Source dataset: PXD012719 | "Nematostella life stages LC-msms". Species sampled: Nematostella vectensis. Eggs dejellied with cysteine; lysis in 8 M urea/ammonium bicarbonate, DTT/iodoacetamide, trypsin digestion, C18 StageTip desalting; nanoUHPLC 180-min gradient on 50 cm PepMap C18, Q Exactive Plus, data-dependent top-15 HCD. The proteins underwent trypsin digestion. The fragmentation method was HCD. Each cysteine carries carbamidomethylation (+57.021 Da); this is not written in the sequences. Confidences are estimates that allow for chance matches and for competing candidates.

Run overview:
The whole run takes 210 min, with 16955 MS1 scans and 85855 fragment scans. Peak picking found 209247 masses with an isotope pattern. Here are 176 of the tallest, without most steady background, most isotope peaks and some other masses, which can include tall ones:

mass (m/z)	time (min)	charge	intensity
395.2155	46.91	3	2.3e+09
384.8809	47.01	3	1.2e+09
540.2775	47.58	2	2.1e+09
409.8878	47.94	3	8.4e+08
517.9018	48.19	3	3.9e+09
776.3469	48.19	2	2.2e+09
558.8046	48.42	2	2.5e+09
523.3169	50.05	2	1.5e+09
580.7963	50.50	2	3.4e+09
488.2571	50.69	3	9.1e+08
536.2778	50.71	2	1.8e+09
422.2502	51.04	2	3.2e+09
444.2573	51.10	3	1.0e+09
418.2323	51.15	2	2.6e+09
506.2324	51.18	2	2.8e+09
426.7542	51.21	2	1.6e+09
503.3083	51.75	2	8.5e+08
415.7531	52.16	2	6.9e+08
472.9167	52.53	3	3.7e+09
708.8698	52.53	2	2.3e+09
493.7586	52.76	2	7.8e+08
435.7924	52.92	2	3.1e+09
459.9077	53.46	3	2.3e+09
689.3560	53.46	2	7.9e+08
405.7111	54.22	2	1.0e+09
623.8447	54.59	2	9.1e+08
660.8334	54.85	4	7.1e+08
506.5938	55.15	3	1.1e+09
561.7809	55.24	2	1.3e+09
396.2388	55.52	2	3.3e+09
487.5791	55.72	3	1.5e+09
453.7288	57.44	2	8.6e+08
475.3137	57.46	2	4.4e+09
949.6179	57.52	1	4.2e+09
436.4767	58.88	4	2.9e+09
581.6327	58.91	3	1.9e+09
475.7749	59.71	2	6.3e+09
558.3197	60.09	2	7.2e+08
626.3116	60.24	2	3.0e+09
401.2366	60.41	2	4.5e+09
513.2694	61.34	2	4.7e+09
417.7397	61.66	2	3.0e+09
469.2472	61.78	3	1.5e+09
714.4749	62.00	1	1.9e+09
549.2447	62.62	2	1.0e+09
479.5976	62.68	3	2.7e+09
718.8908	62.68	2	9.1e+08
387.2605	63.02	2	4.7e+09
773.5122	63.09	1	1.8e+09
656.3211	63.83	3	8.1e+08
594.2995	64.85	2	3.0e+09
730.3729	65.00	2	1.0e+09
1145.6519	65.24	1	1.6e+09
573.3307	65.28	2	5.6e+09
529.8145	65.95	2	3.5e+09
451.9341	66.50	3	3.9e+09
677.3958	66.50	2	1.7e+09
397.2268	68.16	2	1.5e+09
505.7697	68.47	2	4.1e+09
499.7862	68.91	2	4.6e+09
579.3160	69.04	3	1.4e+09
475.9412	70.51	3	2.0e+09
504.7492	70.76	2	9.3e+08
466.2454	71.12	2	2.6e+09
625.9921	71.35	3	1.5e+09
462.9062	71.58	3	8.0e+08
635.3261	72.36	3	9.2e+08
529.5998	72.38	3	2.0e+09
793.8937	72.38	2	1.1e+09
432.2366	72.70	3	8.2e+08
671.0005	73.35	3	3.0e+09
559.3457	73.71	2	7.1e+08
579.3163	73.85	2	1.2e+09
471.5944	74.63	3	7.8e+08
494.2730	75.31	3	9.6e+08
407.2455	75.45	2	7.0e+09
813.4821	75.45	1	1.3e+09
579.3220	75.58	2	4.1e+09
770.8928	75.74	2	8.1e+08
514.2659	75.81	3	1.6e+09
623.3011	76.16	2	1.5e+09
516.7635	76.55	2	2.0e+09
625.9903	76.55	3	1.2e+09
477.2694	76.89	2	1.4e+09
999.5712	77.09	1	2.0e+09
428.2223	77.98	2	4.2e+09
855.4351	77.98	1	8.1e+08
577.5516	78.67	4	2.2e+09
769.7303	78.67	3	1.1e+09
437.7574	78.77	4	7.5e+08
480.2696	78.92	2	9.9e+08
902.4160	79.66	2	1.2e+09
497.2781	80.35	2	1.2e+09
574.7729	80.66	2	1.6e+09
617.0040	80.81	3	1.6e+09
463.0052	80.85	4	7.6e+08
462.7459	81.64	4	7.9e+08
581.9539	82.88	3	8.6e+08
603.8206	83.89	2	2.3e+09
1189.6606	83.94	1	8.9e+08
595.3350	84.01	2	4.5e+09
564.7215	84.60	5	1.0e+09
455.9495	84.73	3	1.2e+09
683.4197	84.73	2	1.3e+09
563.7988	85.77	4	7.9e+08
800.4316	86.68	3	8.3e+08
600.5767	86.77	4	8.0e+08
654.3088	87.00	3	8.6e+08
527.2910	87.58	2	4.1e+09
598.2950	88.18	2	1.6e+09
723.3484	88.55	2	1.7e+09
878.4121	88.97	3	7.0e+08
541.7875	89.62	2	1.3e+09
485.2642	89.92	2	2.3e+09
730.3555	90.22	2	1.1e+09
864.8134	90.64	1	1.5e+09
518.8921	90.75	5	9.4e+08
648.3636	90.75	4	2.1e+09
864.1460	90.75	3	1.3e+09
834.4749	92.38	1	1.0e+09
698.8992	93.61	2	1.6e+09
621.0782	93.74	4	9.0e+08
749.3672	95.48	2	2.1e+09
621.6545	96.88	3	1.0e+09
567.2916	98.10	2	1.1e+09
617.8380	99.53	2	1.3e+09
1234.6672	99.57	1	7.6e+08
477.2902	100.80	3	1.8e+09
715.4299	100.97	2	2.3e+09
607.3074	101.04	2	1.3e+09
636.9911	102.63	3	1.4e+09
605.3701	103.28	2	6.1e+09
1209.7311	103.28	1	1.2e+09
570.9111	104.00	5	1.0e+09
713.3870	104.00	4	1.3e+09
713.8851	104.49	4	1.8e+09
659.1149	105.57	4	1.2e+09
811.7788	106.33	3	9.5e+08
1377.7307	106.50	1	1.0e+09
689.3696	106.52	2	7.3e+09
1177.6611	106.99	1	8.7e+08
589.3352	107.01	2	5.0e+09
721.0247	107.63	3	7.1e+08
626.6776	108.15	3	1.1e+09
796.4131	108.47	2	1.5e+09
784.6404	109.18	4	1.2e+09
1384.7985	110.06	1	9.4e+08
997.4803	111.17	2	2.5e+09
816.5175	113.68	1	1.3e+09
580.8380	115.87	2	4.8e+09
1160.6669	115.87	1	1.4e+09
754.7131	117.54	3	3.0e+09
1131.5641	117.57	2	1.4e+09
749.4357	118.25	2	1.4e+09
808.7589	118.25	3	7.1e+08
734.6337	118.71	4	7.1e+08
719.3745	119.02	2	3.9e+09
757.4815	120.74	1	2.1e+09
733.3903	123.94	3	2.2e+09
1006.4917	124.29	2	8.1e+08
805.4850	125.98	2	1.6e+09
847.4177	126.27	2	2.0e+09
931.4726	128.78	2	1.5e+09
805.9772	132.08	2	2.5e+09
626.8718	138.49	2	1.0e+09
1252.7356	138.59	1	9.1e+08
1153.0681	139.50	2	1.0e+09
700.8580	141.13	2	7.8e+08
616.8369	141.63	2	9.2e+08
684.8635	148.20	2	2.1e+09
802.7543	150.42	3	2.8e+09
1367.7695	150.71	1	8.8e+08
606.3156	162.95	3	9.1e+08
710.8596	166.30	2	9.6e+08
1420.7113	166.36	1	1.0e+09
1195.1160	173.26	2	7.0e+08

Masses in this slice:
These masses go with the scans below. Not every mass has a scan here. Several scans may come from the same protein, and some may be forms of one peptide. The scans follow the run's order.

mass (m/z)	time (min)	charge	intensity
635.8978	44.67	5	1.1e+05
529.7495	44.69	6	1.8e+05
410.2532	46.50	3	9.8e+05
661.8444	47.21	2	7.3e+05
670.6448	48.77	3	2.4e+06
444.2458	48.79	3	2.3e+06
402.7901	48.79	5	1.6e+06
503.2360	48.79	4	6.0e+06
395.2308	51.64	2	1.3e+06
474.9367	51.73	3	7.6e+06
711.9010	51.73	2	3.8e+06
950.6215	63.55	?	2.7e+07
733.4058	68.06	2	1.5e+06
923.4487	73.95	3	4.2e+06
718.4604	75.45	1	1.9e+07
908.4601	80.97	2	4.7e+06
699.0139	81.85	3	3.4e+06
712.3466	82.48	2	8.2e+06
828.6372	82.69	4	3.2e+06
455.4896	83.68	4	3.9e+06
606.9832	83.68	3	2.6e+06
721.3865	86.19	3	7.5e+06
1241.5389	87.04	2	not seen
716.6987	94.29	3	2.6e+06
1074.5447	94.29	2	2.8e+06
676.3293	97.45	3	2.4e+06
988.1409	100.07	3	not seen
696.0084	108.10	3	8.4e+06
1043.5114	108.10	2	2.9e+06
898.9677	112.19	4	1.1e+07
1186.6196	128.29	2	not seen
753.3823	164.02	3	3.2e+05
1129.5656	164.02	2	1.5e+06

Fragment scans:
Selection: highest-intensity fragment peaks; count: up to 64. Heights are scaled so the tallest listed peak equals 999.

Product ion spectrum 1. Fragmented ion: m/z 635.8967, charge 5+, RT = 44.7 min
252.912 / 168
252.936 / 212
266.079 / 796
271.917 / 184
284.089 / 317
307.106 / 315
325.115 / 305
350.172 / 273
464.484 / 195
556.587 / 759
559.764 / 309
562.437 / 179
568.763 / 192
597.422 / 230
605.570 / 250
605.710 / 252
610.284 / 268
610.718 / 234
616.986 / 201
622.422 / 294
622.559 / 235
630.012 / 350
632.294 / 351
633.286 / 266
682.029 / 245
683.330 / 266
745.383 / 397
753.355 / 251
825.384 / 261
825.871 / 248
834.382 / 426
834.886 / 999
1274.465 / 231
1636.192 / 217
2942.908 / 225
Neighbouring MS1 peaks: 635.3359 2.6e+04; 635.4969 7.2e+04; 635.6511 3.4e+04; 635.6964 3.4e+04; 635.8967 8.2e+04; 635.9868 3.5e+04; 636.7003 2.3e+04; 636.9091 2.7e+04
Matches:
  SSPQRHEEGQQQLPGGNHSPGQHHMQQR at M+3, probability 40%
  SSPQRHEEGQQQLPGGN[+0.9840]HSPGQHHMQQR at M+2, probability 10%
  another sequence or form, probability 50%
Protein: Eukaryotic translation initiation factor 4E nuclear import factor 1 (NEMVEDRAFT_v1g248360, A7T0K1), if the peptide is right
Fragment annotation (top candidate): 350.172 y5^2+ | 556.587 y15^3+ | 559.764 y9^2+ | 568.763 b10^2+ | 753.355 b13^2+ | 825.384 b23^3+ | 825.871 y15-NH3^2+ | 834.382 y15^2+ | 834.886 y15^2+ iso1

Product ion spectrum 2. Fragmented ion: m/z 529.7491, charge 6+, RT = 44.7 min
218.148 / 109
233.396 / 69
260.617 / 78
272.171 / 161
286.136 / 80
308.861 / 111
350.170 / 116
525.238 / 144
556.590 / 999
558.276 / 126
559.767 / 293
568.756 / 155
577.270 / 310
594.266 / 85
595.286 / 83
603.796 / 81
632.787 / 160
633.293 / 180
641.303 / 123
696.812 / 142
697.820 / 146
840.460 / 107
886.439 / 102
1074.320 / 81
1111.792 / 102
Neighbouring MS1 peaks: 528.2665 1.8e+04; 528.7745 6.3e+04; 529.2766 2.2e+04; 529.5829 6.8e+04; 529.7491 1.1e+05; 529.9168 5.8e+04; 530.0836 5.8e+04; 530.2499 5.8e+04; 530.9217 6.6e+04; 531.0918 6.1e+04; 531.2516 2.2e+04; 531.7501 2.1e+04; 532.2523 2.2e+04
Matches:
  SSPQRHEEGQQQLPGGNHSPGQHHMQQR at M+1, probability 55%
  another sequence or form, probability 45%
Protein: Eukaryotic translation initiation factor 4E nuclear import factor 1 (NEMVEDRAFT_v1g248360, A7T0K1), if the peptide is right
Fragment annotation: 350.170 y5^2+ | 556.590 y15^3+ | 559.767 y9^2+ | 568.756 b10^2+ | 632.787 b11^2+ | 633.293 b11^2+ iso1 | 696.812 b12^2+

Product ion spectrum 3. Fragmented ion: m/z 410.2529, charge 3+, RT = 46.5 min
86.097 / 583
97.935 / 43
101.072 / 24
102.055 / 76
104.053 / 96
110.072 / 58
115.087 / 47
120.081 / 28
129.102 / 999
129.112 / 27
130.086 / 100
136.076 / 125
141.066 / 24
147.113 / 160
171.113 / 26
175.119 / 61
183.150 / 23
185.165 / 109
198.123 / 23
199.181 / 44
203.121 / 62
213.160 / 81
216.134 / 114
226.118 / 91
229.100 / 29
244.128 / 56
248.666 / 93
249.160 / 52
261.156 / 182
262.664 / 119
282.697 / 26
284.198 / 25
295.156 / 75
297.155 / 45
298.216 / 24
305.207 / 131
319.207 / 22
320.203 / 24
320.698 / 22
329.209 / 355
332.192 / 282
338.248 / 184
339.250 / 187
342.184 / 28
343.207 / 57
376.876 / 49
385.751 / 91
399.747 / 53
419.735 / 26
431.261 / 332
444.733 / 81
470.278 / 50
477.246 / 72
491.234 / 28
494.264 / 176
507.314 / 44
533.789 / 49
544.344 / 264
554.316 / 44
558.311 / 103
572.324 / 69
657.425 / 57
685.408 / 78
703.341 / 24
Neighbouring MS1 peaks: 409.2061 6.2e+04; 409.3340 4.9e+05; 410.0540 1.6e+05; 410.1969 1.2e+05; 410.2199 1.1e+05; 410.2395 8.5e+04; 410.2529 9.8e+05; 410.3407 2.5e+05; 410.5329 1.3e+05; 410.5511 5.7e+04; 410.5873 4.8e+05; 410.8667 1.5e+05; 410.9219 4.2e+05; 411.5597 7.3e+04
Matches:
  SKKPMILVANK, probability 99%
Protein: NADH-ubiquinone oxidoreductase 75 kDa subunit, mitochondrial (NEMVEDRAFT_v1g226219, A7RI03)
Fragment annotation: 86.097 L/I immonium | 104.053 M immonium | 129.102 y1-H2O | 130.086 y1-NH3 | 147.113 y1 | 198.123 b2-H2O | 216.134 b2 | 244.128 y2-NH3 | 261.156 y2 | 284.198 LVA internal | 332.192 y3 | 342.184 PMI internal | 343.207 b6^2+ | 399.747 b7^2+ | 431.261 y4 | 470.278 KPMI internal | 507.314 y9^2+ | 544.344 y5 | 554.316 b5-H2O | 572.324 b5 | 657.425 y6 | 685.408 b6

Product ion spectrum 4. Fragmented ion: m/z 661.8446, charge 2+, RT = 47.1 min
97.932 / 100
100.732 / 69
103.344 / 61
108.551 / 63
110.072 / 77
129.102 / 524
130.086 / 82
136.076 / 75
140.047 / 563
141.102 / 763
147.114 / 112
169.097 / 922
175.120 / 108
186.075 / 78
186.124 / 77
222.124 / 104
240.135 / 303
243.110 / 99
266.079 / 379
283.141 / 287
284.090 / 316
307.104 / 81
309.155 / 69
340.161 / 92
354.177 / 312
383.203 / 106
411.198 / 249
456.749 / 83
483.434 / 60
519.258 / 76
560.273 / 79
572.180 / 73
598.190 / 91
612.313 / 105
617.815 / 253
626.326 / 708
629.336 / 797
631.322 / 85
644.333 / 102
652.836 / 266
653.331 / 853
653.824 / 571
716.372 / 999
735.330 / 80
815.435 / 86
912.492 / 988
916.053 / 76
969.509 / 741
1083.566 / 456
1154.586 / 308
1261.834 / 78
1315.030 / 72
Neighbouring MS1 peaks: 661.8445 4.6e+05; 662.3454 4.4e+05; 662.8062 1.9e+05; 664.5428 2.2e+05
Matches:
  APANGPVSPQQTR, probability 99%
Protein: Eukaryotic translation initiation factor 4E nuclear import factor 1 (NEMVEDRAFT_v1g248360, A7T0K1)
Fragment annotation: 141.102 a2 | 169.097 b2 | 175.120 y1 | 222.124 b3-H2O | 240.135 b3 | 243.110 ANG internal | 283.141 PAN internal | 340.161 PANG internal | 354.177 b4 | 383.203 a5 | 411.198 b5 | 456.749 y8^2+ | 612.313 y5-NH3 | 617.815 y12-NH3^2+ | 626.326 y12^2+ | 629.336 y5 | 652.836 p-H2O^2+ | 653.331 p-NH3^2+ | 716.372 y6 | 815.435 y7 | 912.492 y8 | 969.509 y9 | 1083.566 y10 | 1154.586 y11

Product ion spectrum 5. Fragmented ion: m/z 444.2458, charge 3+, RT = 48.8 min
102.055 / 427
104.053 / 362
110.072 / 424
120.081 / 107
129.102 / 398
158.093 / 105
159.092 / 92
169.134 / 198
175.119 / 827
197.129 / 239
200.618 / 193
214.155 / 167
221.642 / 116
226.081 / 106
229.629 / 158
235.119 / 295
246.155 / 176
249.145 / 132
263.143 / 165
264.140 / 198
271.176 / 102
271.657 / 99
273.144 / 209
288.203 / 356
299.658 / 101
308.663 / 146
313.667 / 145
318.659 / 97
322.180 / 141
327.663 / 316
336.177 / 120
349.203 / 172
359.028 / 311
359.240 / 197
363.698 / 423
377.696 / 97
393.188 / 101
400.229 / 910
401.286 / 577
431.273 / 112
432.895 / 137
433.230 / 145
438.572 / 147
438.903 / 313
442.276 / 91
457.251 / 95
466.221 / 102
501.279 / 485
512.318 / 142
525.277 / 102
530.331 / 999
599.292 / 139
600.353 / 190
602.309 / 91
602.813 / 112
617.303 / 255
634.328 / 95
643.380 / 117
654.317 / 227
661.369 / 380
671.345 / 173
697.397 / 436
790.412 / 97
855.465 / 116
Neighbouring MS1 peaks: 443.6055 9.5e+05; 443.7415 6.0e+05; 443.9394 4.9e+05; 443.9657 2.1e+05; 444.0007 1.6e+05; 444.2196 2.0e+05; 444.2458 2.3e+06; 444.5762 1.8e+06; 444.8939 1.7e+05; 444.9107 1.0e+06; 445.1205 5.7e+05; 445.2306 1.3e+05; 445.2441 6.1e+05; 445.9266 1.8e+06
Matches:
  QLPHSAPVTPQR, probability 99%
Protein: Eukaryotic translation initiation factor 4E nuclear import factor 1 (NEMVEDRAFT_v1g248360, A7T0K1)
Fragment annotation: 110.072 H immonium | 158.093 y1-NH3 | 175.119 y1 | 200.618 y3^2+ | 214.155 a2 | 229.629 b4-H2O^2+ | 273.144 b5-H2O^2+ | 308.663 b6-H2O^2+ | 322.180 b3-NH3 | 349.203 y6^2+ | 393.188 PHSA internal | 400.229 y3 | 438.572 p-NH3^3+ | 457.251 b9-H2O^2+ | 501.279 y4 | 617.303 b6-NH3 | 634.328 b6 | 697.397 y6 | 855.465 y8

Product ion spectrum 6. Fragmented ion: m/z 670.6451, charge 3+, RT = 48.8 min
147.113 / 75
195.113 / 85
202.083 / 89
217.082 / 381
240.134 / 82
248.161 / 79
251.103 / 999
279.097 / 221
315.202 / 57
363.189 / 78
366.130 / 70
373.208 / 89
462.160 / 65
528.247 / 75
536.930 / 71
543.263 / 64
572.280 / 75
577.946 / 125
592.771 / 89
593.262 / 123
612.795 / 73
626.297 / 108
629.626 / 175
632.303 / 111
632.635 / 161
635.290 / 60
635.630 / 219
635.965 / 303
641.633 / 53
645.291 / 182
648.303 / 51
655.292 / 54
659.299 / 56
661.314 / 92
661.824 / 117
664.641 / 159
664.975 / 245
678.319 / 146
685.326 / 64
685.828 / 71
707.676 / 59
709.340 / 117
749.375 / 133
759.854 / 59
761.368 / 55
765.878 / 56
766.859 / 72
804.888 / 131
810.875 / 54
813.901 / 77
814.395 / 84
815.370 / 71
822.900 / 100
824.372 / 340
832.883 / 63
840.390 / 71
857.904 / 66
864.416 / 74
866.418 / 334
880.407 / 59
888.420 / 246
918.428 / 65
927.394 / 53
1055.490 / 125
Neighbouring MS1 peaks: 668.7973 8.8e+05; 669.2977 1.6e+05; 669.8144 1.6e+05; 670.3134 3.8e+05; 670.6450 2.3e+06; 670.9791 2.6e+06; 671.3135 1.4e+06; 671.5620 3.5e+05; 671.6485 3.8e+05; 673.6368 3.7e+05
Matches:
  DYSNLKHERPDYEKES, probability 99%
Protein: NADH dehydrogenase [ubiquinone] 1 alpha subcomplex subunit 4 (NEMVEDRAFT_v1g197216, A7RHJ0)
Fragment annotation: 202.083 SN internal | 217.082 y2-H2O | 251.103 a2 | 279.097 b2 | 363.189 y3 | 366.130 b3 | 462.160 b4-H2O | 572.280 b9^2+ | 577.946 y14^3+ | 593.262 b5 | 632.303 y15^3+ | 632.635 y15^3+ iso1 | 645.291 y10^2+ | 655.292 y5 | 664.641 p-H2O^3+ | 664.975 p-NH3^3+ | 678.319 b11^2+ | 709.340 y11^2+ | 759.854 b12^2+ | 765.878 y12^2+ | 813.901 y13-H2O^2+ | 814.395 y13-NH3^2+ | 815.370 b13-H2O^2+ | 822.900 y13^2+ | 824.372 b13^2+ | 840.390 b7-H2O | 857.904 y14-NH3^2+ | 866.418 y14^2+ | 888.420 b14^2+

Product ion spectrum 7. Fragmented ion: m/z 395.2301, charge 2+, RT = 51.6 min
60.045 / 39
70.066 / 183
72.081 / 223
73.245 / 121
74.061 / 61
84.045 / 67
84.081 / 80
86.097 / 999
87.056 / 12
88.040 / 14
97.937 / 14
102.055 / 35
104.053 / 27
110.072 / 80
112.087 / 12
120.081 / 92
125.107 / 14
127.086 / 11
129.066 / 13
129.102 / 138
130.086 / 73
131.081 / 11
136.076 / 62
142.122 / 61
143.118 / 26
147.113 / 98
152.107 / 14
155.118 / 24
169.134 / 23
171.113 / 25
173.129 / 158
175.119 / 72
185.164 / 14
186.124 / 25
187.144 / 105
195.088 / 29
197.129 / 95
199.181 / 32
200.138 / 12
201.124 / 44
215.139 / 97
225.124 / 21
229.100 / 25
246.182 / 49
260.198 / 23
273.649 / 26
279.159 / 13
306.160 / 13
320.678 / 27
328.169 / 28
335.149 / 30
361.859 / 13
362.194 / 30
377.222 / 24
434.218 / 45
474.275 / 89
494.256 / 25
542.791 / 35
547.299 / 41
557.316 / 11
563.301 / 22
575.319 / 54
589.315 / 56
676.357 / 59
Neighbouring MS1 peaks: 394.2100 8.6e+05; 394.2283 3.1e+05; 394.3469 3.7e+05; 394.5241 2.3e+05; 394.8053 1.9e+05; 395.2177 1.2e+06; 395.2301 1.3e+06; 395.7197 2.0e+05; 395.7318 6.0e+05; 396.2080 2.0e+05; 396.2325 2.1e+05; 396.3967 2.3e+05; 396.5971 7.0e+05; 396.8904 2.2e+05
Matches:
  LTTPMVK, probability 99%
Protein: NADH-ubiquinone oxidoreductase 75 kDa subunit, mitochondrial (NEMVEDRAFT_v1g226219, A7RI03)
Fragment annotation: 70.066 P immonium | 72.081 V immonium | 74.061 T immonium | 84.081 K-NH3 immonium | 86.097 L/I immonium | 104.053 M immonium | 129.102 y1-H2O | 130.086 y1-NH3 | 147.113 y1 | 187.144 a2 | 197.129 b2-H2O | 215.139 b2 | 229.100 PM internal | 246.182 y2 | 279.159 y5-H2O^2+ | 328.169 PMV internal | 377.222 y3 | 474.275 y4 | 557.316 y5-H2O | 575.319 y5

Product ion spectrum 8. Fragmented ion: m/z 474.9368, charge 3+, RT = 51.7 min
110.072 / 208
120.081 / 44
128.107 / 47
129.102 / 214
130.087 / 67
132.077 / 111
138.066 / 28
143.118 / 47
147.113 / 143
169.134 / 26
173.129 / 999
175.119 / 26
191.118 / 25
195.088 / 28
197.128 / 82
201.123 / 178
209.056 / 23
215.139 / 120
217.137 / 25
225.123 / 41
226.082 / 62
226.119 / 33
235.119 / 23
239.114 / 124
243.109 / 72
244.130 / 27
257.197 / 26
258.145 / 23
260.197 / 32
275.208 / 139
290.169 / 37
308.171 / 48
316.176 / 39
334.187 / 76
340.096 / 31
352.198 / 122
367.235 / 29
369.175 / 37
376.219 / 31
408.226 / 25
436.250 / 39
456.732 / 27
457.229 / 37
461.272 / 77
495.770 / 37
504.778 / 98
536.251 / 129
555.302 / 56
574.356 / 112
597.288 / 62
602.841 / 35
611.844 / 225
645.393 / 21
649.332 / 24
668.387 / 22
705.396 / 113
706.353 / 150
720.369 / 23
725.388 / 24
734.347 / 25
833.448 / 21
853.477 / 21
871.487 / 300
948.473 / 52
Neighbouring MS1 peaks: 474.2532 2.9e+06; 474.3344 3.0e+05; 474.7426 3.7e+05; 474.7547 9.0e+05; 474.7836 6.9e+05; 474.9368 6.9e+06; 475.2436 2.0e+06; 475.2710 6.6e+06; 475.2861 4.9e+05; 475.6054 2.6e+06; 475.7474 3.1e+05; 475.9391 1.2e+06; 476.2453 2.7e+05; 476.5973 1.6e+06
Matches:
  SLLTHPEAAIDKK, probability 98%
Protein: NADH dehydrogenase [ubiquinone] 1 alpha subcomplex subunit 4 (NEMVEDRAFT_v1g197216, A7RHJ0)
Fragment annotation: 110.072 H immonium | 129.102 y1-H2O | 130.087 y1-NH3 | 147.113 y1 | 173.129 a2 | 197.128 LT-H2O internal | 201.123 b2 | 215.139 LT internal | 235.119 HP internal | 239.114 TH internal | 244.130 DK internal | 257.197 y2-H2O | 275.208 y2 | 334.187 LTH-H2O internal | 352.198 LTH internal | 369.175 PEAA internal | 436.250 y8^2+ | 495.770 y9-H2O^2+ | 504.778 y9^2+ | 555.302 y10^2+ | 574.356 y5 | 597.288 PEAAID internal | 602.841 y11-H2O^2+ | 611.844 y11^2+ | 645.393 y6 | 668.387 y12^2+ | 853.477 y8-H2O | 871.487 y8

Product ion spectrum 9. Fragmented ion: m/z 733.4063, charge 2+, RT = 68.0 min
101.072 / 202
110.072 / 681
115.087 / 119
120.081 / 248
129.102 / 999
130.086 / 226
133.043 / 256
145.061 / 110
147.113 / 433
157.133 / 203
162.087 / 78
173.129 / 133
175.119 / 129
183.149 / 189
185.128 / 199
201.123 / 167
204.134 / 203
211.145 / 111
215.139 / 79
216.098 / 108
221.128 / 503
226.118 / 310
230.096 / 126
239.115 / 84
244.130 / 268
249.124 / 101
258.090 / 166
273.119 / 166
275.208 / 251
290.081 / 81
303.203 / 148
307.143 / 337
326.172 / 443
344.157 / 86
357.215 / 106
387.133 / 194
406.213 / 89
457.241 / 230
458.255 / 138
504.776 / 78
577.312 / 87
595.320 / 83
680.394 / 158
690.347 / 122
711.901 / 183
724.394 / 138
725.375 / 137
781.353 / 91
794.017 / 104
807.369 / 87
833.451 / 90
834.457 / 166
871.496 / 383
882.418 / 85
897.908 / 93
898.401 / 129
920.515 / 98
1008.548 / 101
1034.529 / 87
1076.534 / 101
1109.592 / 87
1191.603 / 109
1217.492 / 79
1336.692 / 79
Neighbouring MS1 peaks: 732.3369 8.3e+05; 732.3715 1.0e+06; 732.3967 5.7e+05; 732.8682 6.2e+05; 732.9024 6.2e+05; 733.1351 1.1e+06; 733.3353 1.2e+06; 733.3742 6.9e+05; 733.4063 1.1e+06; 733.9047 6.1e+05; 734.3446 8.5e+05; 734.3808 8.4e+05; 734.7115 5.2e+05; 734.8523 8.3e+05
Relative to scan 8, this peptide measures about 43.01 Da heavier. Shared peaks include that scan's y1, y2, y8 and y9^2+. Moved by the same mass: scan 8's b2 to 244.130.
Matches:
  [+43.0058]-SLLTHPEAAIDKK, probability 80%
  another sequence or form, probability 20%
Protein: NADH dehydrogenase [ubiquinone] 1 alpha subcomplex subunit 4 (NEMVEDRAFT_v1g197216, A7RHJ0), if the peptide is right
Fragment annotation: 110.072 H immonium | 129.102 y1-H2O | 130.086 y1-NH3 | 147.113 y1 | 226.118 b2-H2O | 244.130 b2 | 275.208 y2 | 357.215 b3 | 504.776 y9^2+ | 577.312 b5-H2O | 595.320 b5 | 724.394 p-H2O^2+ | 871.496 y8 | 1008.548 y9 | 1109.592 y10 | 1191.603 b11

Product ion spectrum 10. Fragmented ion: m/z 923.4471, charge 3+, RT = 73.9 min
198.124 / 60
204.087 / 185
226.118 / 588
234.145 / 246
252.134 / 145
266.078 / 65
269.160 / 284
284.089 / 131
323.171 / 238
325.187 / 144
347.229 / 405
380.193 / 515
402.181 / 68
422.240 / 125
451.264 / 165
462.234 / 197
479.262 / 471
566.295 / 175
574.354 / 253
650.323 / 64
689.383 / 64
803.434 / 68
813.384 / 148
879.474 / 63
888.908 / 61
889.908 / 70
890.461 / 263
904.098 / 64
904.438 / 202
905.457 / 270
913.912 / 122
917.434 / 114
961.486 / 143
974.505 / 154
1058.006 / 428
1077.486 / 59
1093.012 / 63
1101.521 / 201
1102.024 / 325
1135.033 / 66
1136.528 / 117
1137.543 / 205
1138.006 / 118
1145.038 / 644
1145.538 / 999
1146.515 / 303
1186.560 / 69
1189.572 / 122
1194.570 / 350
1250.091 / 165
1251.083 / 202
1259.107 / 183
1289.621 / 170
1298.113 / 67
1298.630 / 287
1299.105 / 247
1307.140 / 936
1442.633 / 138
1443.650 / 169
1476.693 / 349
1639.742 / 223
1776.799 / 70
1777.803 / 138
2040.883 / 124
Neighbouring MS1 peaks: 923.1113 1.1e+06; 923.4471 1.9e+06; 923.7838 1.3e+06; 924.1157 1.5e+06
Matches:
  GPPQVSSPQLHYGETNNASNDNILSK at M+1, probability 99%
Protein: Eukaryotic translation initiation factor 4E nuclear import factor 1 (NEMVEDRAFT_v1g248360, A7T0K1)
Fragment annotation: 198.124 PQ-CO internal | 226.118 PQ internal | 234.145 y2 | 252.134 b3 | 323.171 PPQ internal | 325.187 PQV internal | 347.229 y3 | 380.193 b4 | 422.240 PPQV internal | 451.264 a5 | 462.234 b5-NH3 | 479.262 b5 | 566.295 b6 | 574.354 y5 | 689.383 y6 | 803.434 y7 | 888.908 y16^2+ | 890.461 y8 | 917.434 p-NH3^3+ | 961.486 y9 | 974.505 b10-NH3 | 1058.006 y19^2+ | 1093.012 y20-NH3^2+ | 1101.521 y20^2+ | 1102.024 y20^2+ iso1 | 1136.528 y21-NH3^2+ | 1145.038 y21^2+ | 1145.538 y21^2+ iso1 | 1189.572 y11 | 1194.570 y22^2+ | 1250.091 y23-NH3^2+ | 1259.107 b24-NH3^2+ | 1298.113 y24-H2O^2+ | 1298.630 y24-NH3^2+ | 1307.140 y24^2+ | 1476.693 y14 | 1639.742 y15 | 1776.799 y16 | 1777.803 y16 iso1

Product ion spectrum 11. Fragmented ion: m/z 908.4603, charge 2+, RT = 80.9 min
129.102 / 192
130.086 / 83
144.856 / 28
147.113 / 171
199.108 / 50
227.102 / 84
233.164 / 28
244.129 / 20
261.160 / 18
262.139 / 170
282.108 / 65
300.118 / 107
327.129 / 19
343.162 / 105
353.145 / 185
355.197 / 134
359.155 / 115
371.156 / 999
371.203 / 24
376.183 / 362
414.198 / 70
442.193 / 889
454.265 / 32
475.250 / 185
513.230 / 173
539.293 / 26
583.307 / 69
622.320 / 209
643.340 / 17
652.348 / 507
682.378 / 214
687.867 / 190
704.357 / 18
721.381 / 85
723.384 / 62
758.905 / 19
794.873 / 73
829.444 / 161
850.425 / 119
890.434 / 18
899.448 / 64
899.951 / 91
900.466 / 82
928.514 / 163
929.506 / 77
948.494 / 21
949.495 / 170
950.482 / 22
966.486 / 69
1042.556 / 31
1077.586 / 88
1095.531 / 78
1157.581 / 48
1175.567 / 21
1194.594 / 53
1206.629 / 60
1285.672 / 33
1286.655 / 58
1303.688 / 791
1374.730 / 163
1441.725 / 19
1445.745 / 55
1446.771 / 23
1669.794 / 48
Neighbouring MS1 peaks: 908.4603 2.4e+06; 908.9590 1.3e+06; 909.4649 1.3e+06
Matches:
  [-17.0265]-QSTAAAPEKVEVFVNDK, probability 99%
Protein: NADH-ubiquinone oxidoreductase 75 kDa subunit, mitochondrial (NEMVEDRAFT_v1g226219, A7RI03)
Fragment annotation: 129.102 y1-H2O | 130.086 y1-NH3 | 147.113 y1 | 199.108 PE-CO internal | 227.102 PE internal | 244.129 y2-H2O | 262.139 y2 | 282.108 b3-H2O | 300.118 b3 | 343.162 a4 | 353.145 b4-H2O | 355.197 PEK internal | 359.155 y3-NH3 | 371.156 b4 | 376.183 y3 | 414.198 a5 | 442.193 b5 | 454.265 PEKV internal | 475.250 y4 | 513.230 b6 | 539.293 y9^2+ | 583.307 PEKVE internal | 622.320 y5 | 643.340 y11-H2O^2+ | 652.348 y11^2+ | 682.378 PEKVEV internal | 687.867 y12^2+ | 704.357 y6-NH3 | 721.381 y6 | 723.384 y13^2+ | 758.905 y14^2+ | 850.425 y7 | 899.448 p-H2O^2+ | 899.951 p-NH3^2+ | 949.495 y8 | 966.486 b10 | 1077.586 y9 | 1095.531 b11 | 1194.594 b12 | 1206.629 y10 | 1285.672 y11-H2O | 1286.655 y11-NH3 | 1303.688 y11 | 1374.730 y12 | 1445.745 y13 | 1669.794 b16

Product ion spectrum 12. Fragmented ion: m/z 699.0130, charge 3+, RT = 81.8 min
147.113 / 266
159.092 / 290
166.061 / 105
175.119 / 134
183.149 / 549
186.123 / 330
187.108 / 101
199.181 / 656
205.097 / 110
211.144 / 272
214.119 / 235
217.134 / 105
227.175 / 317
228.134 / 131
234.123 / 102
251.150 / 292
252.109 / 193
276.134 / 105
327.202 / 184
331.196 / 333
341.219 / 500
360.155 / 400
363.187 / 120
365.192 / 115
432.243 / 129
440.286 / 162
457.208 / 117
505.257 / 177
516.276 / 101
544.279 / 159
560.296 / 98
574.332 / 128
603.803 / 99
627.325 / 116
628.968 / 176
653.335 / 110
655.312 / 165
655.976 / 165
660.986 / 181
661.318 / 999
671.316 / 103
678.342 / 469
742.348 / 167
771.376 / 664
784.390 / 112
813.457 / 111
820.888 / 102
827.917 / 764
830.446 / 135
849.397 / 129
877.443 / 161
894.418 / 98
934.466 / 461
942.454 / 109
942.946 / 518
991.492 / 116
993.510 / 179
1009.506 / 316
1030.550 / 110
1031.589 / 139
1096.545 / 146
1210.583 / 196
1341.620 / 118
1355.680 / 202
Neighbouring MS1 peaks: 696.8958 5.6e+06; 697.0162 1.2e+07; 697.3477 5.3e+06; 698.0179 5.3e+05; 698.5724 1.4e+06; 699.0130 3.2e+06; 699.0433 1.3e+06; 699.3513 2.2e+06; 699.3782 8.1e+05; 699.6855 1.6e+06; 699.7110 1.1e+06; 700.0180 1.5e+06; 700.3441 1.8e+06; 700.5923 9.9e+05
Matches:
  LPPFDLAMNSPQSHQTPSK, probability 99%
Protein: Eukaryotic translation initiation factor 4E nuclear import factor 1 (NEMVEDRAFT_v1g248360, A7T0K1)
Fragment annotation: 147.113 y1 | 183.149 a2 | 211.144 b2 | 331.196 y3 | 360.155 PFD internal | 432.243 y4 | 457.208 PPFD internal | 505.257 y9^2+ | 544.279 PFDLA internal | 560.296 y5 | 628.968 y17^3+ | 661.318 y18^3+ | 671.316 y12^2+ | 784.390 y7 | 820.888 y15^2+ | 894.418 y16^2+ | 942.946 y17^2+ | 991.492 y18^2+ | 1009.506 y9 | 1096.545 y10 | 1210.583 y11 | 1341.620 y12

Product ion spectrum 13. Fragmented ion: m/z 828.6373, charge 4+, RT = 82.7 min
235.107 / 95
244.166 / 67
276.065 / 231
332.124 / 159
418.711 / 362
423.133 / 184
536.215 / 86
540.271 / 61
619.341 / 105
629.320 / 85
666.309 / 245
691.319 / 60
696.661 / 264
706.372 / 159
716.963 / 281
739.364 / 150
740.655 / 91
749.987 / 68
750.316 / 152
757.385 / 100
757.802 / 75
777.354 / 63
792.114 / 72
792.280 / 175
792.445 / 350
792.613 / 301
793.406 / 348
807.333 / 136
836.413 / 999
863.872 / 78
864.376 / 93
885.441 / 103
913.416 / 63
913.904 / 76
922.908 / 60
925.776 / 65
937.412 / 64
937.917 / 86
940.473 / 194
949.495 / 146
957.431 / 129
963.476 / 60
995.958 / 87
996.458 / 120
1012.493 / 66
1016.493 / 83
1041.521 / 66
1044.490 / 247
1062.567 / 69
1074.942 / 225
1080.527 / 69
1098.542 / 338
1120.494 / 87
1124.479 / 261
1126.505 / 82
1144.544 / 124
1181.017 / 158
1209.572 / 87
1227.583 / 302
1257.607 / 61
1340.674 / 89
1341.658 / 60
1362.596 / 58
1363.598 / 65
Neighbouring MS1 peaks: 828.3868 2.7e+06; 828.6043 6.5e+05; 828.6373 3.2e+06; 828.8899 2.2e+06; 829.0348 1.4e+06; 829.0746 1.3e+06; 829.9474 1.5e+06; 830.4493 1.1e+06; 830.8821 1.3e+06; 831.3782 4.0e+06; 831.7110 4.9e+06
Matches:
  DCFIVYQGHHGDHGAHMADVILPGAAYTEK at M+2, probability 90%
Protein: NADH-ubiquinone oxidoreductase 75 kDa subunit, mitochondrial (NEMVEDRAFT_v1g226219, A7RI03)
Fragment annotation: 276.065 b2 | 418.711 y8^2+ | 423.133 b3 | 536.215 b4 | 540.271 y4 | 716.963 b19^3+ | 739.364 y7 | 749.987 b20^3+ | 750.316 b20^3+ iso1 | 836.413 y8 | 949.495 y9 | 1074.942 b19^2+ | 1120.494 b9 | 1124.479 b20^2+ | 1181.017 b21^2+

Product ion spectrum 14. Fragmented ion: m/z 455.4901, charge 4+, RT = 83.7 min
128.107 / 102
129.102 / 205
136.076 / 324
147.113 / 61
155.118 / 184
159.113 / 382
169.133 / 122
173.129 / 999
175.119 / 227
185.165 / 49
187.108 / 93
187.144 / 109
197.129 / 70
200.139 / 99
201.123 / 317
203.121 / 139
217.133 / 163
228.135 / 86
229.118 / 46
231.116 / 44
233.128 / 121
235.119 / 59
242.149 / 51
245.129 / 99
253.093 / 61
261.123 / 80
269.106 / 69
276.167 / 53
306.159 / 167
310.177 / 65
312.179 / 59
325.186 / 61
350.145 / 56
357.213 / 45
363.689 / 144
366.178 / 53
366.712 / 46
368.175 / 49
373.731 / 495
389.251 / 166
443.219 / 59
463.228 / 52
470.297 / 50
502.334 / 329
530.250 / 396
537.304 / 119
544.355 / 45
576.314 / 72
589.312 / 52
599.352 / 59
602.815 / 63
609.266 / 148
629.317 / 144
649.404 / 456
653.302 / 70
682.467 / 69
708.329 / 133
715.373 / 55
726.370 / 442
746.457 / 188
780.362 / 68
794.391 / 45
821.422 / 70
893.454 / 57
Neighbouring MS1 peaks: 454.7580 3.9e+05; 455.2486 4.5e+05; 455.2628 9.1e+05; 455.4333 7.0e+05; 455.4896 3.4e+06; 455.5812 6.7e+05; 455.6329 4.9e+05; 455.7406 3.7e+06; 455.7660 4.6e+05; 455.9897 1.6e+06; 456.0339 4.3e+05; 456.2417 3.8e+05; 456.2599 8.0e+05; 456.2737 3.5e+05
Matches:
  SIVMSPHDLLPVSMHR, probability 99%
Protein: Eukaryotic translation initiation factor 4E nuclear import factor 1 (NEMVEDRAFT_v1g248360, A7T0K1)
Fragment annotation: 173.129 a2 | 175.119 y1 | 201.123 b2 | 306.159 y5-H2O^2+ | 312.179 y2 | 350.145 PHD internal | 363.689 y6^2+ | 366.178 HDL internal | 443.219 y3 | 463.228 PHDL internal | 530.250 y4 | 576.314 PHDLL internal | 602.815 y10^2+ | 629.317 y5 | 726.370 y6

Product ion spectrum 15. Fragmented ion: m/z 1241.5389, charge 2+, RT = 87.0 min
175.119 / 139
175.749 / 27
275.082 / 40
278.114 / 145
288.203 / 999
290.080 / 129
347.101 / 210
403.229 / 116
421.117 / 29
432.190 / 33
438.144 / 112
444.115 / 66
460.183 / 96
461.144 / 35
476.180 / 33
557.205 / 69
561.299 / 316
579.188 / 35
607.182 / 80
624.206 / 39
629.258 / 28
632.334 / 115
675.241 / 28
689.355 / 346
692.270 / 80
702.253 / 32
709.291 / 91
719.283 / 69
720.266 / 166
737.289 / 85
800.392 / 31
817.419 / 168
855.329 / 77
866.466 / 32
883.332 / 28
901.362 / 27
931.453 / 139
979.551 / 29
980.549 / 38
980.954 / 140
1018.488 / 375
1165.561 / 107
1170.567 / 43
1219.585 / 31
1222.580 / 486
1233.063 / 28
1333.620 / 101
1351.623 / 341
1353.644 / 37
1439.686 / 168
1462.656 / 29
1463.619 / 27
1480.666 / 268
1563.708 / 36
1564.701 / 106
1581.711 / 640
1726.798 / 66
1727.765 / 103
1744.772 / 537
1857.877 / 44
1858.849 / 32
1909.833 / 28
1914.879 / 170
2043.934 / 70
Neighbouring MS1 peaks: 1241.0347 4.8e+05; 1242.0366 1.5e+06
Matches:
  YNCEGLYTEEGFSNQGAGTDLR at M+1, probability 99%
Protein: NADH-ubiquinone oxidoreductase 75 kDa subunit, mitochondrial (NEMVEDRAFT_v1g226219, A7RI03)
Fragment annotation: 175.119 y1 | 275.082 NC internal | 278.114 b2 | 288.203 y2 | 290.080 CE internal | 347.101 CEG internal | 403.229 y3 | 421.117 b3-NH3 | 438.144 b3 | 460.183 CEGL internal | 461.144 NCEG internal | 561.299 y5 | 607.182 b5-NH3 | 624.206 b5 | 632.334 y6 | 689.355 y7 | 719.283 b6-H2O | 720.266 b6-NH3 | 737.289 b6 | 800.392 y8-NH3 | 817.419 y8 | 883.332 b7-NH3 | 931.453 y9 | 1018.488 y10 | 1165.561 y11 | 1222.580 y12 | 1333.620 y13-H2O | 1351.623 y13 | 1462.656 y14-H2O | 1480.666 y14 | 1563.708 y15-H2O | 1564.701 y15-NH3 | 1581.711 y15 | 1727.765 y16-NH3 | 1744.772 y16 | 1857.877 y17 | 1914.879 y18 | 2043.934 y19

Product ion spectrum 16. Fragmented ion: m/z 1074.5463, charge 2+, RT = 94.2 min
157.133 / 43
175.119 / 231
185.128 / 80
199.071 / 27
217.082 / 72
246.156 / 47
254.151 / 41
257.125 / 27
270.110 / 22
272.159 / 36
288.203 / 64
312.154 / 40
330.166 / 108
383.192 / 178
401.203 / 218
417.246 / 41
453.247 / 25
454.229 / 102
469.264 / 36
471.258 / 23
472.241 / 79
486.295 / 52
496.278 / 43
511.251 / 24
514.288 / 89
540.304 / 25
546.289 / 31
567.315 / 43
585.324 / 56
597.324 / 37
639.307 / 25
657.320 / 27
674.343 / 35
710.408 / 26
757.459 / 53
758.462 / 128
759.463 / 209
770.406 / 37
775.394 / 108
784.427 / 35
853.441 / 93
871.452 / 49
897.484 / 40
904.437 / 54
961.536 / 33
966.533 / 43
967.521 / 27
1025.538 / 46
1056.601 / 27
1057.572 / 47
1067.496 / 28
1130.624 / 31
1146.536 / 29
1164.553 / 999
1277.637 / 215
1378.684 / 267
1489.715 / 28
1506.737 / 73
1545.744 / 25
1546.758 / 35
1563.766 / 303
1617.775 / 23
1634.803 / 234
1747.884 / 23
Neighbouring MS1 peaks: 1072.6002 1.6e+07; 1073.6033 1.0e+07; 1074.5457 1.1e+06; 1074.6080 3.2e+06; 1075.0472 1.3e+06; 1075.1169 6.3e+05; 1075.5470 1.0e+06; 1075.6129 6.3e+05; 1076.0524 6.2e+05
Matches:
  ALSEIAGQTLPYETQEEIR, probability 99%
Protein: NADH-ubiquinone oxidoreductase 75 kDa subunit, mitochondrial (NEMVEDRAFT_v1g226219, A7RI03)
Fragment annotation: 157.133 a2 | 175.119 y1 | 185.128 b2 | 199.071 SE-H2O internal | 217.082 SE internal | 254.151 b3-H2O | 257.125 AGQ internal | 272.159 b3 | 288.203 y2 | 312.154 LSE-H2O internal | 330.166 LSE internal | 383.192 b4-H2O | 401.203 b4 | 417.246 y3 | 486.295 a5 | 496.278 b5-H2O | 514.288 b5 | 546.289 y4 | 567.315 b6-H2O | 585.324 b6 | 657.320 y5-NH3 | 674.343 y5 | 770.406 b8 | 775.394 y6 | 853.441 b9-H2O | 871.452 b9 | 904.437 y7 | 966.533 b10-H2O | 1067.496 y8 | 1146.536 y9-H2O | 1164.553 y9 | 1277.637 y10 | 1378.684 y11 | 1489.715 y12-NH3 | 1506.737 y12 | 1545.744 y13-H2O | 1546.758 y13-H2O iso1 | 1563.766 y13 | 1617.775 y14-NH3 | 1634.803 y14 | 1747.884 y15

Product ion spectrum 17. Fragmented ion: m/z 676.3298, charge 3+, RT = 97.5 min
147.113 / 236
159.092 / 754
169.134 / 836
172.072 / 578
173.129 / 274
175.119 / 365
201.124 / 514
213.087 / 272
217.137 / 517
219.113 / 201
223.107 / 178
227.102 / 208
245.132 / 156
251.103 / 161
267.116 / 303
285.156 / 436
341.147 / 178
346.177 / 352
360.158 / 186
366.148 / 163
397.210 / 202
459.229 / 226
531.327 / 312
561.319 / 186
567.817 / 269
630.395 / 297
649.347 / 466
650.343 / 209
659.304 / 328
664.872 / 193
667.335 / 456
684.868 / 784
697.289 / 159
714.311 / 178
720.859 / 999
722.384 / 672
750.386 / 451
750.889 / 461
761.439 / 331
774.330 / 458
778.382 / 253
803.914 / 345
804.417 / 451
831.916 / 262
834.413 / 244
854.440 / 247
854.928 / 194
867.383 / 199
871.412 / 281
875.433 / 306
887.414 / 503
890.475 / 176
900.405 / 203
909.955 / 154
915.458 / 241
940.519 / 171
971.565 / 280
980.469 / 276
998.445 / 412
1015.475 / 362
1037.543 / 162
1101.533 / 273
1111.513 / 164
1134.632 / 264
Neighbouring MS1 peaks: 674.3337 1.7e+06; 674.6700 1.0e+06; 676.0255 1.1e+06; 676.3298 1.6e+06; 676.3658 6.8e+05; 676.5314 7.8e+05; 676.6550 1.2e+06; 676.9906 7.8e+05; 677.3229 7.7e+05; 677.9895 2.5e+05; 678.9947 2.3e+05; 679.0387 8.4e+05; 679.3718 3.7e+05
Matches:
  NGIWDPEIWHQSSLSEK at M+1, probability 99%
Protein: Eukaryotic translation initiation factor 4E nuclear import factor 1 (NEMVEDRAFT_v1g248360, A7T0K1)
Fragment annotation: 147.113 y1 | 159.092 W immonium | 172.072 b2 | 285.156 b3 | 650.343 y6 | 720.859 y12^2+ | 871.412 y14^2+ | 915.458 y8 | 1101.533 y9 | 1111.513 b9

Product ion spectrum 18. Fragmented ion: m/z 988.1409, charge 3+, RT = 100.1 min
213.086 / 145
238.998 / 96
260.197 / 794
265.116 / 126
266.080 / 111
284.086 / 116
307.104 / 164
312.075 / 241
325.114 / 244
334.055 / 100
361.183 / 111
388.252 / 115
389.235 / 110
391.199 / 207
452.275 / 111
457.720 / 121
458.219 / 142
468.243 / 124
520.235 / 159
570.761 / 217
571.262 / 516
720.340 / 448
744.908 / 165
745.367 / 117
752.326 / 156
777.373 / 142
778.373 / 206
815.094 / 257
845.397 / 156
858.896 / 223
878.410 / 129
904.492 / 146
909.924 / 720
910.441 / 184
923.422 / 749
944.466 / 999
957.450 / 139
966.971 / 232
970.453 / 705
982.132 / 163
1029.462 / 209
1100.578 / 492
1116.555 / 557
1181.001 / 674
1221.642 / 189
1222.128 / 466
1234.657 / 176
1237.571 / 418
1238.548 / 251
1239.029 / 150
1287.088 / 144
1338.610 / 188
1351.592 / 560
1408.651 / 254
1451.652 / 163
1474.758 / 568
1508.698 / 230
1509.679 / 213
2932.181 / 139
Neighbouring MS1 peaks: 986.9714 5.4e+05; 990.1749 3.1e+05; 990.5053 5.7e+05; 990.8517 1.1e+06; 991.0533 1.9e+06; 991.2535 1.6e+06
Matches:
  RRDVEEEPEWLNYEPDSSEIVELK at M+1, probability 90%
Protein: Eukaryotic translation initiation factor 4E nuclear import factor 1 (NEMVEDRAFT_v1g248360, A7T0K1)
Fragment annotation: 260.197 y2 | 389.235 y3 | 457.720 b7^2+ | 458.219 b7^2+ iso1 | 520.235 LNYE internal | 570.761 b9^2+ | 571.262 b9^2+ iso1 | 720.340 b11^2+ | 777.373 b12^2+ | 845.397 y21^3+ | 858.896 b13^2+ | 904.492 y8 | 923.422 b14^2+ | 966.971 y16-H2O^2+ | 982.132 p-NH3^3+ | 1029.462 b16^2+ | 1116.555 y10 | 1181.001 b19^2+ | 1237.571 b20^2+ | 1287.088 b21^2+ | 1351.592 b22^2+ | 1408.651 y12

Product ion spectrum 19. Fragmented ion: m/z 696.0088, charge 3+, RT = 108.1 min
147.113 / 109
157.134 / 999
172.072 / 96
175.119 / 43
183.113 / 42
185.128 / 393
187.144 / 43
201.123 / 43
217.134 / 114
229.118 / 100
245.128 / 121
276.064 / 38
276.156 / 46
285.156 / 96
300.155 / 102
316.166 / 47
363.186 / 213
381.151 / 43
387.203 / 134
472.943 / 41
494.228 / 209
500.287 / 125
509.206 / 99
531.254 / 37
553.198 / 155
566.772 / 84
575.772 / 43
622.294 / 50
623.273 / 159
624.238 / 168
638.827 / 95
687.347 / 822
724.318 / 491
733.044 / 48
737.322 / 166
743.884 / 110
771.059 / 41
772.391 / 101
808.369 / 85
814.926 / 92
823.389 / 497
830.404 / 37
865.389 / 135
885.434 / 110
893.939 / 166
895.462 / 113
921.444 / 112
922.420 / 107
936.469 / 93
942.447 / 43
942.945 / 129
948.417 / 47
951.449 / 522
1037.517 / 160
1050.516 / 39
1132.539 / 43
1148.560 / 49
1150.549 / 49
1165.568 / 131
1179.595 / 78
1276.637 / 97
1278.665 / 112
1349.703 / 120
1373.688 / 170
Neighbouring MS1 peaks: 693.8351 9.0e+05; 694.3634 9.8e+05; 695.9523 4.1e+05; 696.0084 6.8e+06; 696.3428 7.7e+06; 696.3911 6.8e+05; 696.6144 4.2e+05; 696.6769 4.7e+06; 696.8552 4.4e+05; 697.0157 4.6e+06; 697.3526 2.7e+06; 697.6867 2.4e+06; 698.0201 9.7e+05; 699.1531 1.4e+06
Matches:
  ALDGADGHAIQTLVTEMSEK, probability 99%
Protein: NADH-ubiquinone oxidoreductase 75 kDa subunit, mitochondrial (NEMVEDRAFT_v1g226219, A7RI03)
Fragment annotation: 147.113 y1 | 157.134 a2 | 183.113 VT-H2O internal | 185.128 b2 | 201.123 VT internal | 229.118 LD internal | 276.156 y2 | 300.155 b3 | 363.186 y3 | 381.151 ADGH internal | 494.228 y4 | 566.772 b12-H2O^2+ | 575.772 b12^2+ | 623.273 y5 | 724.318 y6 | 737.322 b8 | 743.884 y13^2+ | 772.391 y14^2+ | 808.369 b9 | 823.389 y7 | 885.434 y17-NH3^2+ | 893.939 y17^2+ | 921.444 b10 | 936.469 y8 | 942.447 y18-H2O^2+ | 942.945 y18-NH3^2+ | 951.449 y18^2+ | 1037.517 y9 | 1132.539 b12-H2O | 1148.560 y10-NH3 | 1150.549 b12 | 1165.568 y10 | 1278.665 y11 | 1349.703 y12

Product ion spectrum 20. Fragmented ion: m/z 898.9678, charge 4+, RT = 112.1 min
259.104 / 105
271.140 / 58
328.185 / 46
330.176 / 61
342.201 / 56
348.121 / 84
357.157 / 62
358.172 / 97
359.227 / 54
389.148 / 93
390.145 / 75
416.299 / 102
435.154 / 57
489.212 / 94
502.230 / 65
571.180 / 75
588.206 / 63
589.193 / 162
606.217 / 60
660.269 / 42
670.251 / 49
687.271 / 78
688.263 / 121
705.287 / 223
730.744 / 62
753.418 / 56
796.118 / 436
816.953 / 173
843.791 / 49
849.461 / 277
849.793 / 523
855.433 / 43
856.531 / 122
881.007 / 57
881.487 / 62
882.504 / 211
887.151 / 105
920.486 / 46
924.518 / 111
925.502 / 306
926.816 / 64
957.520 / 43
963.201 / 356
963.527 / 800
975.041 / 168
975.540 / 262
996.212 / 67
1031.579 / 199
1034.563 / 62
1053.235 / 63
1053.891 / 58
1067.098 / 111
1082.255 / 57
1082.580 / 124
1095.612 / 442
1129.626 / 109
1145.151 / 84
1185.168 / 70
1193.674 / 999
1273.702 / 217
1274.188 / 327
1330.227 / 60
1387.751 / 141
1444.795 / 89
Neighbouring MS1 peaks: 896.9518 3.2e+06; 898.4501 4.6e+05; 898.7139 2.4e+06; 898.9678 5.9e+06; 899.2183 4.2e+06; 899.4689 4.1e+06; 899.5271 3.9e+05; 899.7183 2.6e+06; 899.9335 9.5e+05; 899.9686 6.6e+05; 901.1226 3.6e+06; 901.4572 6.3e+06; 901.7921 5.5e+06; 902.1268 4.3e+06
Matches:
  SEMSGNVIDLCPVGALTSKPYAFVARPWELRK at M+1, probability 99%
Protein: NADH-ubiquinone oxidoreductase 75 kDa subunit, mitochondrial (NEMVEDRAFT_v1g226219, A7RI03)
Fragment annotation: 259.104 SGN internal | 271.140 GNV internal | 328.185 VID internal | 342.201 IDL internal | 348.121 b3 | 357.157 CPV internal | 358.172 SGNV internal | 389.148 DLC internal | 390.145 MSGN internal | 416.299 y3 | 435.154 b4 | 502.230 IDLC internal | 588.206 b6-H2O | 589.193 b6-NH3 | 606.217 b6 | 687.271 b7-H2O | 688.263 b7-NH3 | 705.287 b7 | 730.744 y19^3+ | 796.118 y21^3+ | 816.953 y13^2+ | 849.461 y22^3+ | 849.793 y22^3+ iso1 | 881.007 y14^2+ | 887.151 y23^3+ | 924.518 y15^2+ | 925.502 y24^3+ | 963.201 y25^3+ | 975.041 y16^2+ | 975.540 y16^2+ iso1 | 996.212 y26^3+ | 1031.579 y17^2+ | 1053.235 y28^3+ | 1067.098 y18^2+ | 1082.255 y29^3+ | 1082.580 y29^3+ iso1 | 1095.612 y19^2+ | 1145.151 y20^2+ | 1185.168 y21-NH3^2+ | 1193.674 y21^2+ | 1273.702 y22^2+ | 1330.227 y23^2+ | 1387.751 y24^2+

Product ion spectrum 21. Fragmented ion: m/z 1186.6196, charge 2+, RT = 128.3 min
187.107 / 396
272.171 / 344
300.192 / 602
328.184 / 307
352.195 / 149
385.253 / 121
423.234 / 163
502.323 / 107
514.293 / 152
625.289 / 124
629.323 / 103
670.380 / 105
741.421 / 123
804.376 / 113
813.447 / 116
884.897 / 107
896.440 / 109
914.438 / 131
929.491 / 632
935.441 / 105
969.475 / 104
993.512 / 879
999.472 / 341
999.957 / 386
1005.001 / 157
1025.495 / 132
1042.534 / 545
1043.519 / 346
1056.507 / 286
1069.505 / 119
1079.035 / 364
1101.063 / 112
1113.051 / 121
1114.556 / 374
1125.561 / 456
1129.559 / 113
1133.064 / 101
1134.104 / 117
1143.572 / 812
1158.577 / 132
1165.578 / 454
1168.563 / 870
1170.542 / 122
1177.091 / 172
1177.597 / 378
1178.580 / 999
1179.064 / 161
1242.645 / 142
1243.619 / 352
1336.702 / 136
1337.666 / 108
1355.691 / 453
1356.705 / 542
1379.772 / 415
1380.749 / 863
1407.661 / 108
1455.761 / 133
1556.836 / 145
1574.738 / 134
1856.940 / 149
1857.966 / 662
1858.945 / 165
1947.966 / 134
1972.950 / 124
Matches:
  SVLVDPGFTVLQ[+0.9840]ACAAAGVEIPR at M+1, probability 90%
Protein: NADH-ubiquinone oxidoreductase 75 kDa subunit, mitochondrial (NEMVEDRAFT_v1g226219, A7RI03)
Fragment annotation: 187.107 b2 | 272.171 y2 | 300.192 b3 | 328.184 LVD internal | 385.253 y3 | 514.293 b5 | 670.380 y6 | 741.421 y7 | 929.491 y18^2+ | 1043.519 y10 | 1114.556 y11 | 1134.104 y22-NH3^2+ | 1177.597 p-NH3^2+ | 1243.619 y12 | 1356.705 y13 | 1455.761 y14 | 1556.836 y15 | 1857.966 b19 | 1972.950 y19

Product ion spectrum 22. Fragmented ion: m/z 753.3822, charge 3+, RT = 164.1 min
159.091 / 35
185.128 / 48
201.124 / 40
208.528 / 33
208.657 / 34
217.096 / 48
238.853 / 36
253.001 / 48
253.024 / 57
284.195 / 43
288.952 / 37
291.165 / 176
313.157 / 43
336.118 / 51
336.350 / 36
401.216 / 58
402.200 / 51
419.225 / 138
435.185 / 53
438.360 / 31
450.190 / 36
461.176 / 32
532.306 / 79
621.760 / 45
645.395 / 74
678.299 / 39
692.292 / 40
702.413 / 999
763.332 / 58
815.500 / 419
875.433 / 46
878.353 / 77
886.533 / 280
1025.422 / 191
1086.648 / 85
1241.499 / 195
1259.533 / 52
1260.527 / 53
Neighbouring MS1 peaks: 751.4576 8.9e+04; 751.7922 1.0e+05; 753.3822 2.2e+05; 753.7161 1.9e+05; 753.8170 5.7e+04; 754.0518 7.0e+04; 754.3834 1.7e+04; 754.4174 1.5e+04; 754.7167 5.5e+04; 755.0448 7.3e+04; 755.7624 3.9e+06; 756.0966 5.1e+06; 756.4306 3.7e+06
Matches:
  YGDVEQAN[+0.9840]FFSLALGLIQGSK, probability 95%
Protein: NADH-ubiquinone oxidoreductase 75 kDa subunit, mitochondrial (NEMVEDRAFT_v1g226219, A7RI03)
Fragment annotation: 185.128 LA internal | 201.124 SL internal | 284.195 LGL internal | 291.165 y3 | 336.118 b3 | 401.216 y4-H2O | 402.200 y4-NH3 | 419.225 y4 | 435.185 b4 | 532.306 y5 | 645.395 y6 | 692.292 b6 | 702.413 y7 | 763.332 b7 | 815.500 y8 | 878.353 b8 | 886.533 y9 | 1025.422 b9 | 1086.648 y11 | 1241.499 b11-H2O | 1259.533 b11 | 1260.527 b11 iso1

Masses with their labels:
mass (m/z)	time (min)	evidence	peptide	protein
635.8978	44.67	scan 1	SSPQRHEEGQQQLPGGNHSPGQHHMQQR at M+3 (only a guess)	Eukaryotic translation initiation factor 4E nuclear import factor 1 (A7T0K1), if the peptide is right
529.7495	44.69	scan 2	SSPQRHEEGQQQLPGGNHSPGQHHMQQR at M+1 (uncertain)	Eukaryotic translation initiation factor 4E nuclear import factor 1 (A7T0K1), if the peptide is right
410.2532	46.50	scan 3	SKKPMILVANK	NADH-ubiquinone oxidoreductase 75 kDa subunit, mitochondrial (A7RI03)
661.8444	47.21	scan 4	APANGPVSPQQTR	Eukaryotic translation initiation factor 4E nuclear import factor 1 (A7T0K1)
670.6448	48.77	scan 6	DYSNLKHERPDYEKES	NADH dehydrogenase [ubiquinone] 1 alpha subcomplex subunit 4 (A7RHJ0)
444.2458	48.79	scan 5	QLPHSAPVTPQR	Eukaryotic translation initiation factor 4E nuclear import factor 1 (A7T0K1)
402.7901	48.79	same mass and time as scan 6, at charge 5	DYSNLKHERPDYEKES	NADH dehydrogenase [ubiquinone] 1 alpha subcomplex subunit 4 (A7RHJ0)
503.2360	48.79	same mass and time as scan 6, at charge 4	DYSNLKHERPDYEKES	NADH dehydrogenase [ubiquinone] 1 alpha subcomplex subunit 4 (A7RHJ0)
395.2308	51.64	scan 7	LTTPMVK	NADH-ubiquinone oxidoreductase 75 kDa subunit, mitochondrial (A7RI03)
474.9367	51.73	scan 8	SLLTHPEAAIDKK	NADH dehydrogenase [ubiquinone] 1 alpha subcomplex subunit 4 (A7RHJ0)
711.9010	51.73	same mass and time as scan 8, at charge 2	SLLTHPEAAIDKK	NADH dehydrogenase [ubiquinone] 1 alpha subcomplex subunit 4 (A7RHJ0)
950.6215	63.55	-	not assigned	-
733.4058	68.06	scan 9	[+43.0058]-SLLTHPEAAIDKK (uncertain)	NADH dehydrogenase [ubiquinone] 1 alpha subcomplex subunit 4 (A7RHJ0), if the peptide is right
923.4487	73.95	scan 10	GPPQVSSPQLHYGETNNASNDNILSK at M+1	Eukaryotic translation initiation factor 4E nuclear import factor 1 (A7T0K1)
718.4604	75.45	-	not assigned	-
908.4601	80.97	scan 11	[-17.0265]-QSTAAAPEKVEVFVNDK	NADH-ubiquinone oxidoreductase 75 kDa subunit, mitochondrial (A7RI03)
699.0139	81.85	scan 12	LPPFDLAMNSPQSHQTPSK	Eukaryotic translation initiation factor 4E nuclear import factor 1 (A7T0K1)
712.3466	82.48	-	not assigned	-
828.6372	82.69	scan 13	DCFIVYQGHHGDHGAHMADVILPGAAYTEK at M+2	NADH-ubiquinone oxidoreductase 75 kDa subunit, mitochondrial (A7RI03)
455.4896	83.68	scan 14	SIVMSPHDLLPVSMHR	Eukaryotic translation initiation factor 4E nuclear import factor 1 (A7T0K1)
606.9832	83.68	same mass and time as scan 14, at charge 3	SIVMSPHDLLPVSMHR	Eukaryotic translation initiation factor 4E nuclear import factor 1 (A7T0K1)
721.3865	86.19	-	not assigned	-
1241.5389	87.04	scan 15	YNCEGLYTEEGFSNQGAGTDLR at M+1	NADH-ubiquinone oxidoreductase 75 kDa subunit, mitochondrial (A7RI03)
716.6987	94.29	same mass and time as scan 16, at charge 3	ALSEIAGQTLPYETQEEIR	NADH-ubiquinone oxidoreductase 75 kDa subunit, mitochondrial (A7RI03)
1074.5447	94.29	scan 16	ALSEIAGQTLPYETQEEIR	NADH-ubiquinone oxidoreductase 75 kDa subunit, mitochondrial (A7RI03)
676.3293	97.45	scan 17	NGIWDPEIWHQSSLSEK at M+1	Eukaryotic translation initiation factor 4E nuclear import factor 1 (A7T0K1)
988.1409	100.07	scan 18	RRDVEEEPEWLNYEPDSSEIVELK at M+1	Eukaryotic translation initiation factor 4E nuclear import factor 1 (A7T0K1)
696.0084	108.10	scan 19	ALDGADGHAIQTLVTEMSEK	NADH-ubiquinone oxidoreductase 75 kDa subunit, mitochondrial (A7RI03)
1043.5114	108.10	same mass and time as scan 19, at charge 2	ALDGADGHAIQTLVTEMSEK	NADH-ubiquinone oxidoreductase 75 kDa subunit, mitochondrial (A7RI03)
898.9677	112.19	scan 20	SEMSGNVIDLCPVGALTSKPYAFVARPWELRK at M+1	NADH-ubiquinone oxidoreductase 75 kDa subunit, mitochondrial (A7RI03)
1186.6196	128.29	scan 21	SVLVDPGFTVLQ[+0.9840]ACAAAGVEIPR at M+1	NADH-ubiquinone oxidoreductase 75 kDa subunit, mitochondrial (A7RI03)
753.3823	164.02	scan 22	YGDVEQAN[+0.9840]FFSLALGLIQGSK	NADH-ubiquinone oxidoreductase 75 kDa subunit, mitochondrial (A7RI03)
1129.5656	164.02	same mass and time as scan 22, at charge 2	YGDVEQAN[+0.9840]FFSLALGLIQGSK	NADH-ubiquinone oxidoreductase 75 kDa subunit, mitochondrial (A7RI03)

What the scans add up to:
- Scans 3, 7, 11, 13, 15, 16, 19, 20, 21 and 22: 10 peptides of NADH-ubiquinone oxidoreductase 75 kDa subunit, mitochondrial (NEMVEDRAFT_v1g226219, A7RI03). These scans cover residues 27-66, 224-255, 310-316, 369-390, 477-507, 570-599, 632-650 and 663-683 of its 725 residues.
- Scans 4, 5, 10, 12, 14, 17 and 18: 7 peptides of Eukaryotic translation initiation factor 4E nuclear import factor 1 (NEMVEDRAFT_v1g248360, A7T0K1). These scans cover residues 95-111, 232-255, 692-707, 750-768, 870-882, 933-944 and 1224-1249 of its 1311 residues. Scans 1 and 2 may belong here too.
- Scans 6 and 8: 2 peptides of NADH dehydrogenase [ubiquinone] 1 alpha subcomplex subunit 4 (NEMVEDRAFT_v1g197216, A7RHJ0). These scans cover residues 33-45 and 67-82 of its 82 residues. Scan 9 may belong here too.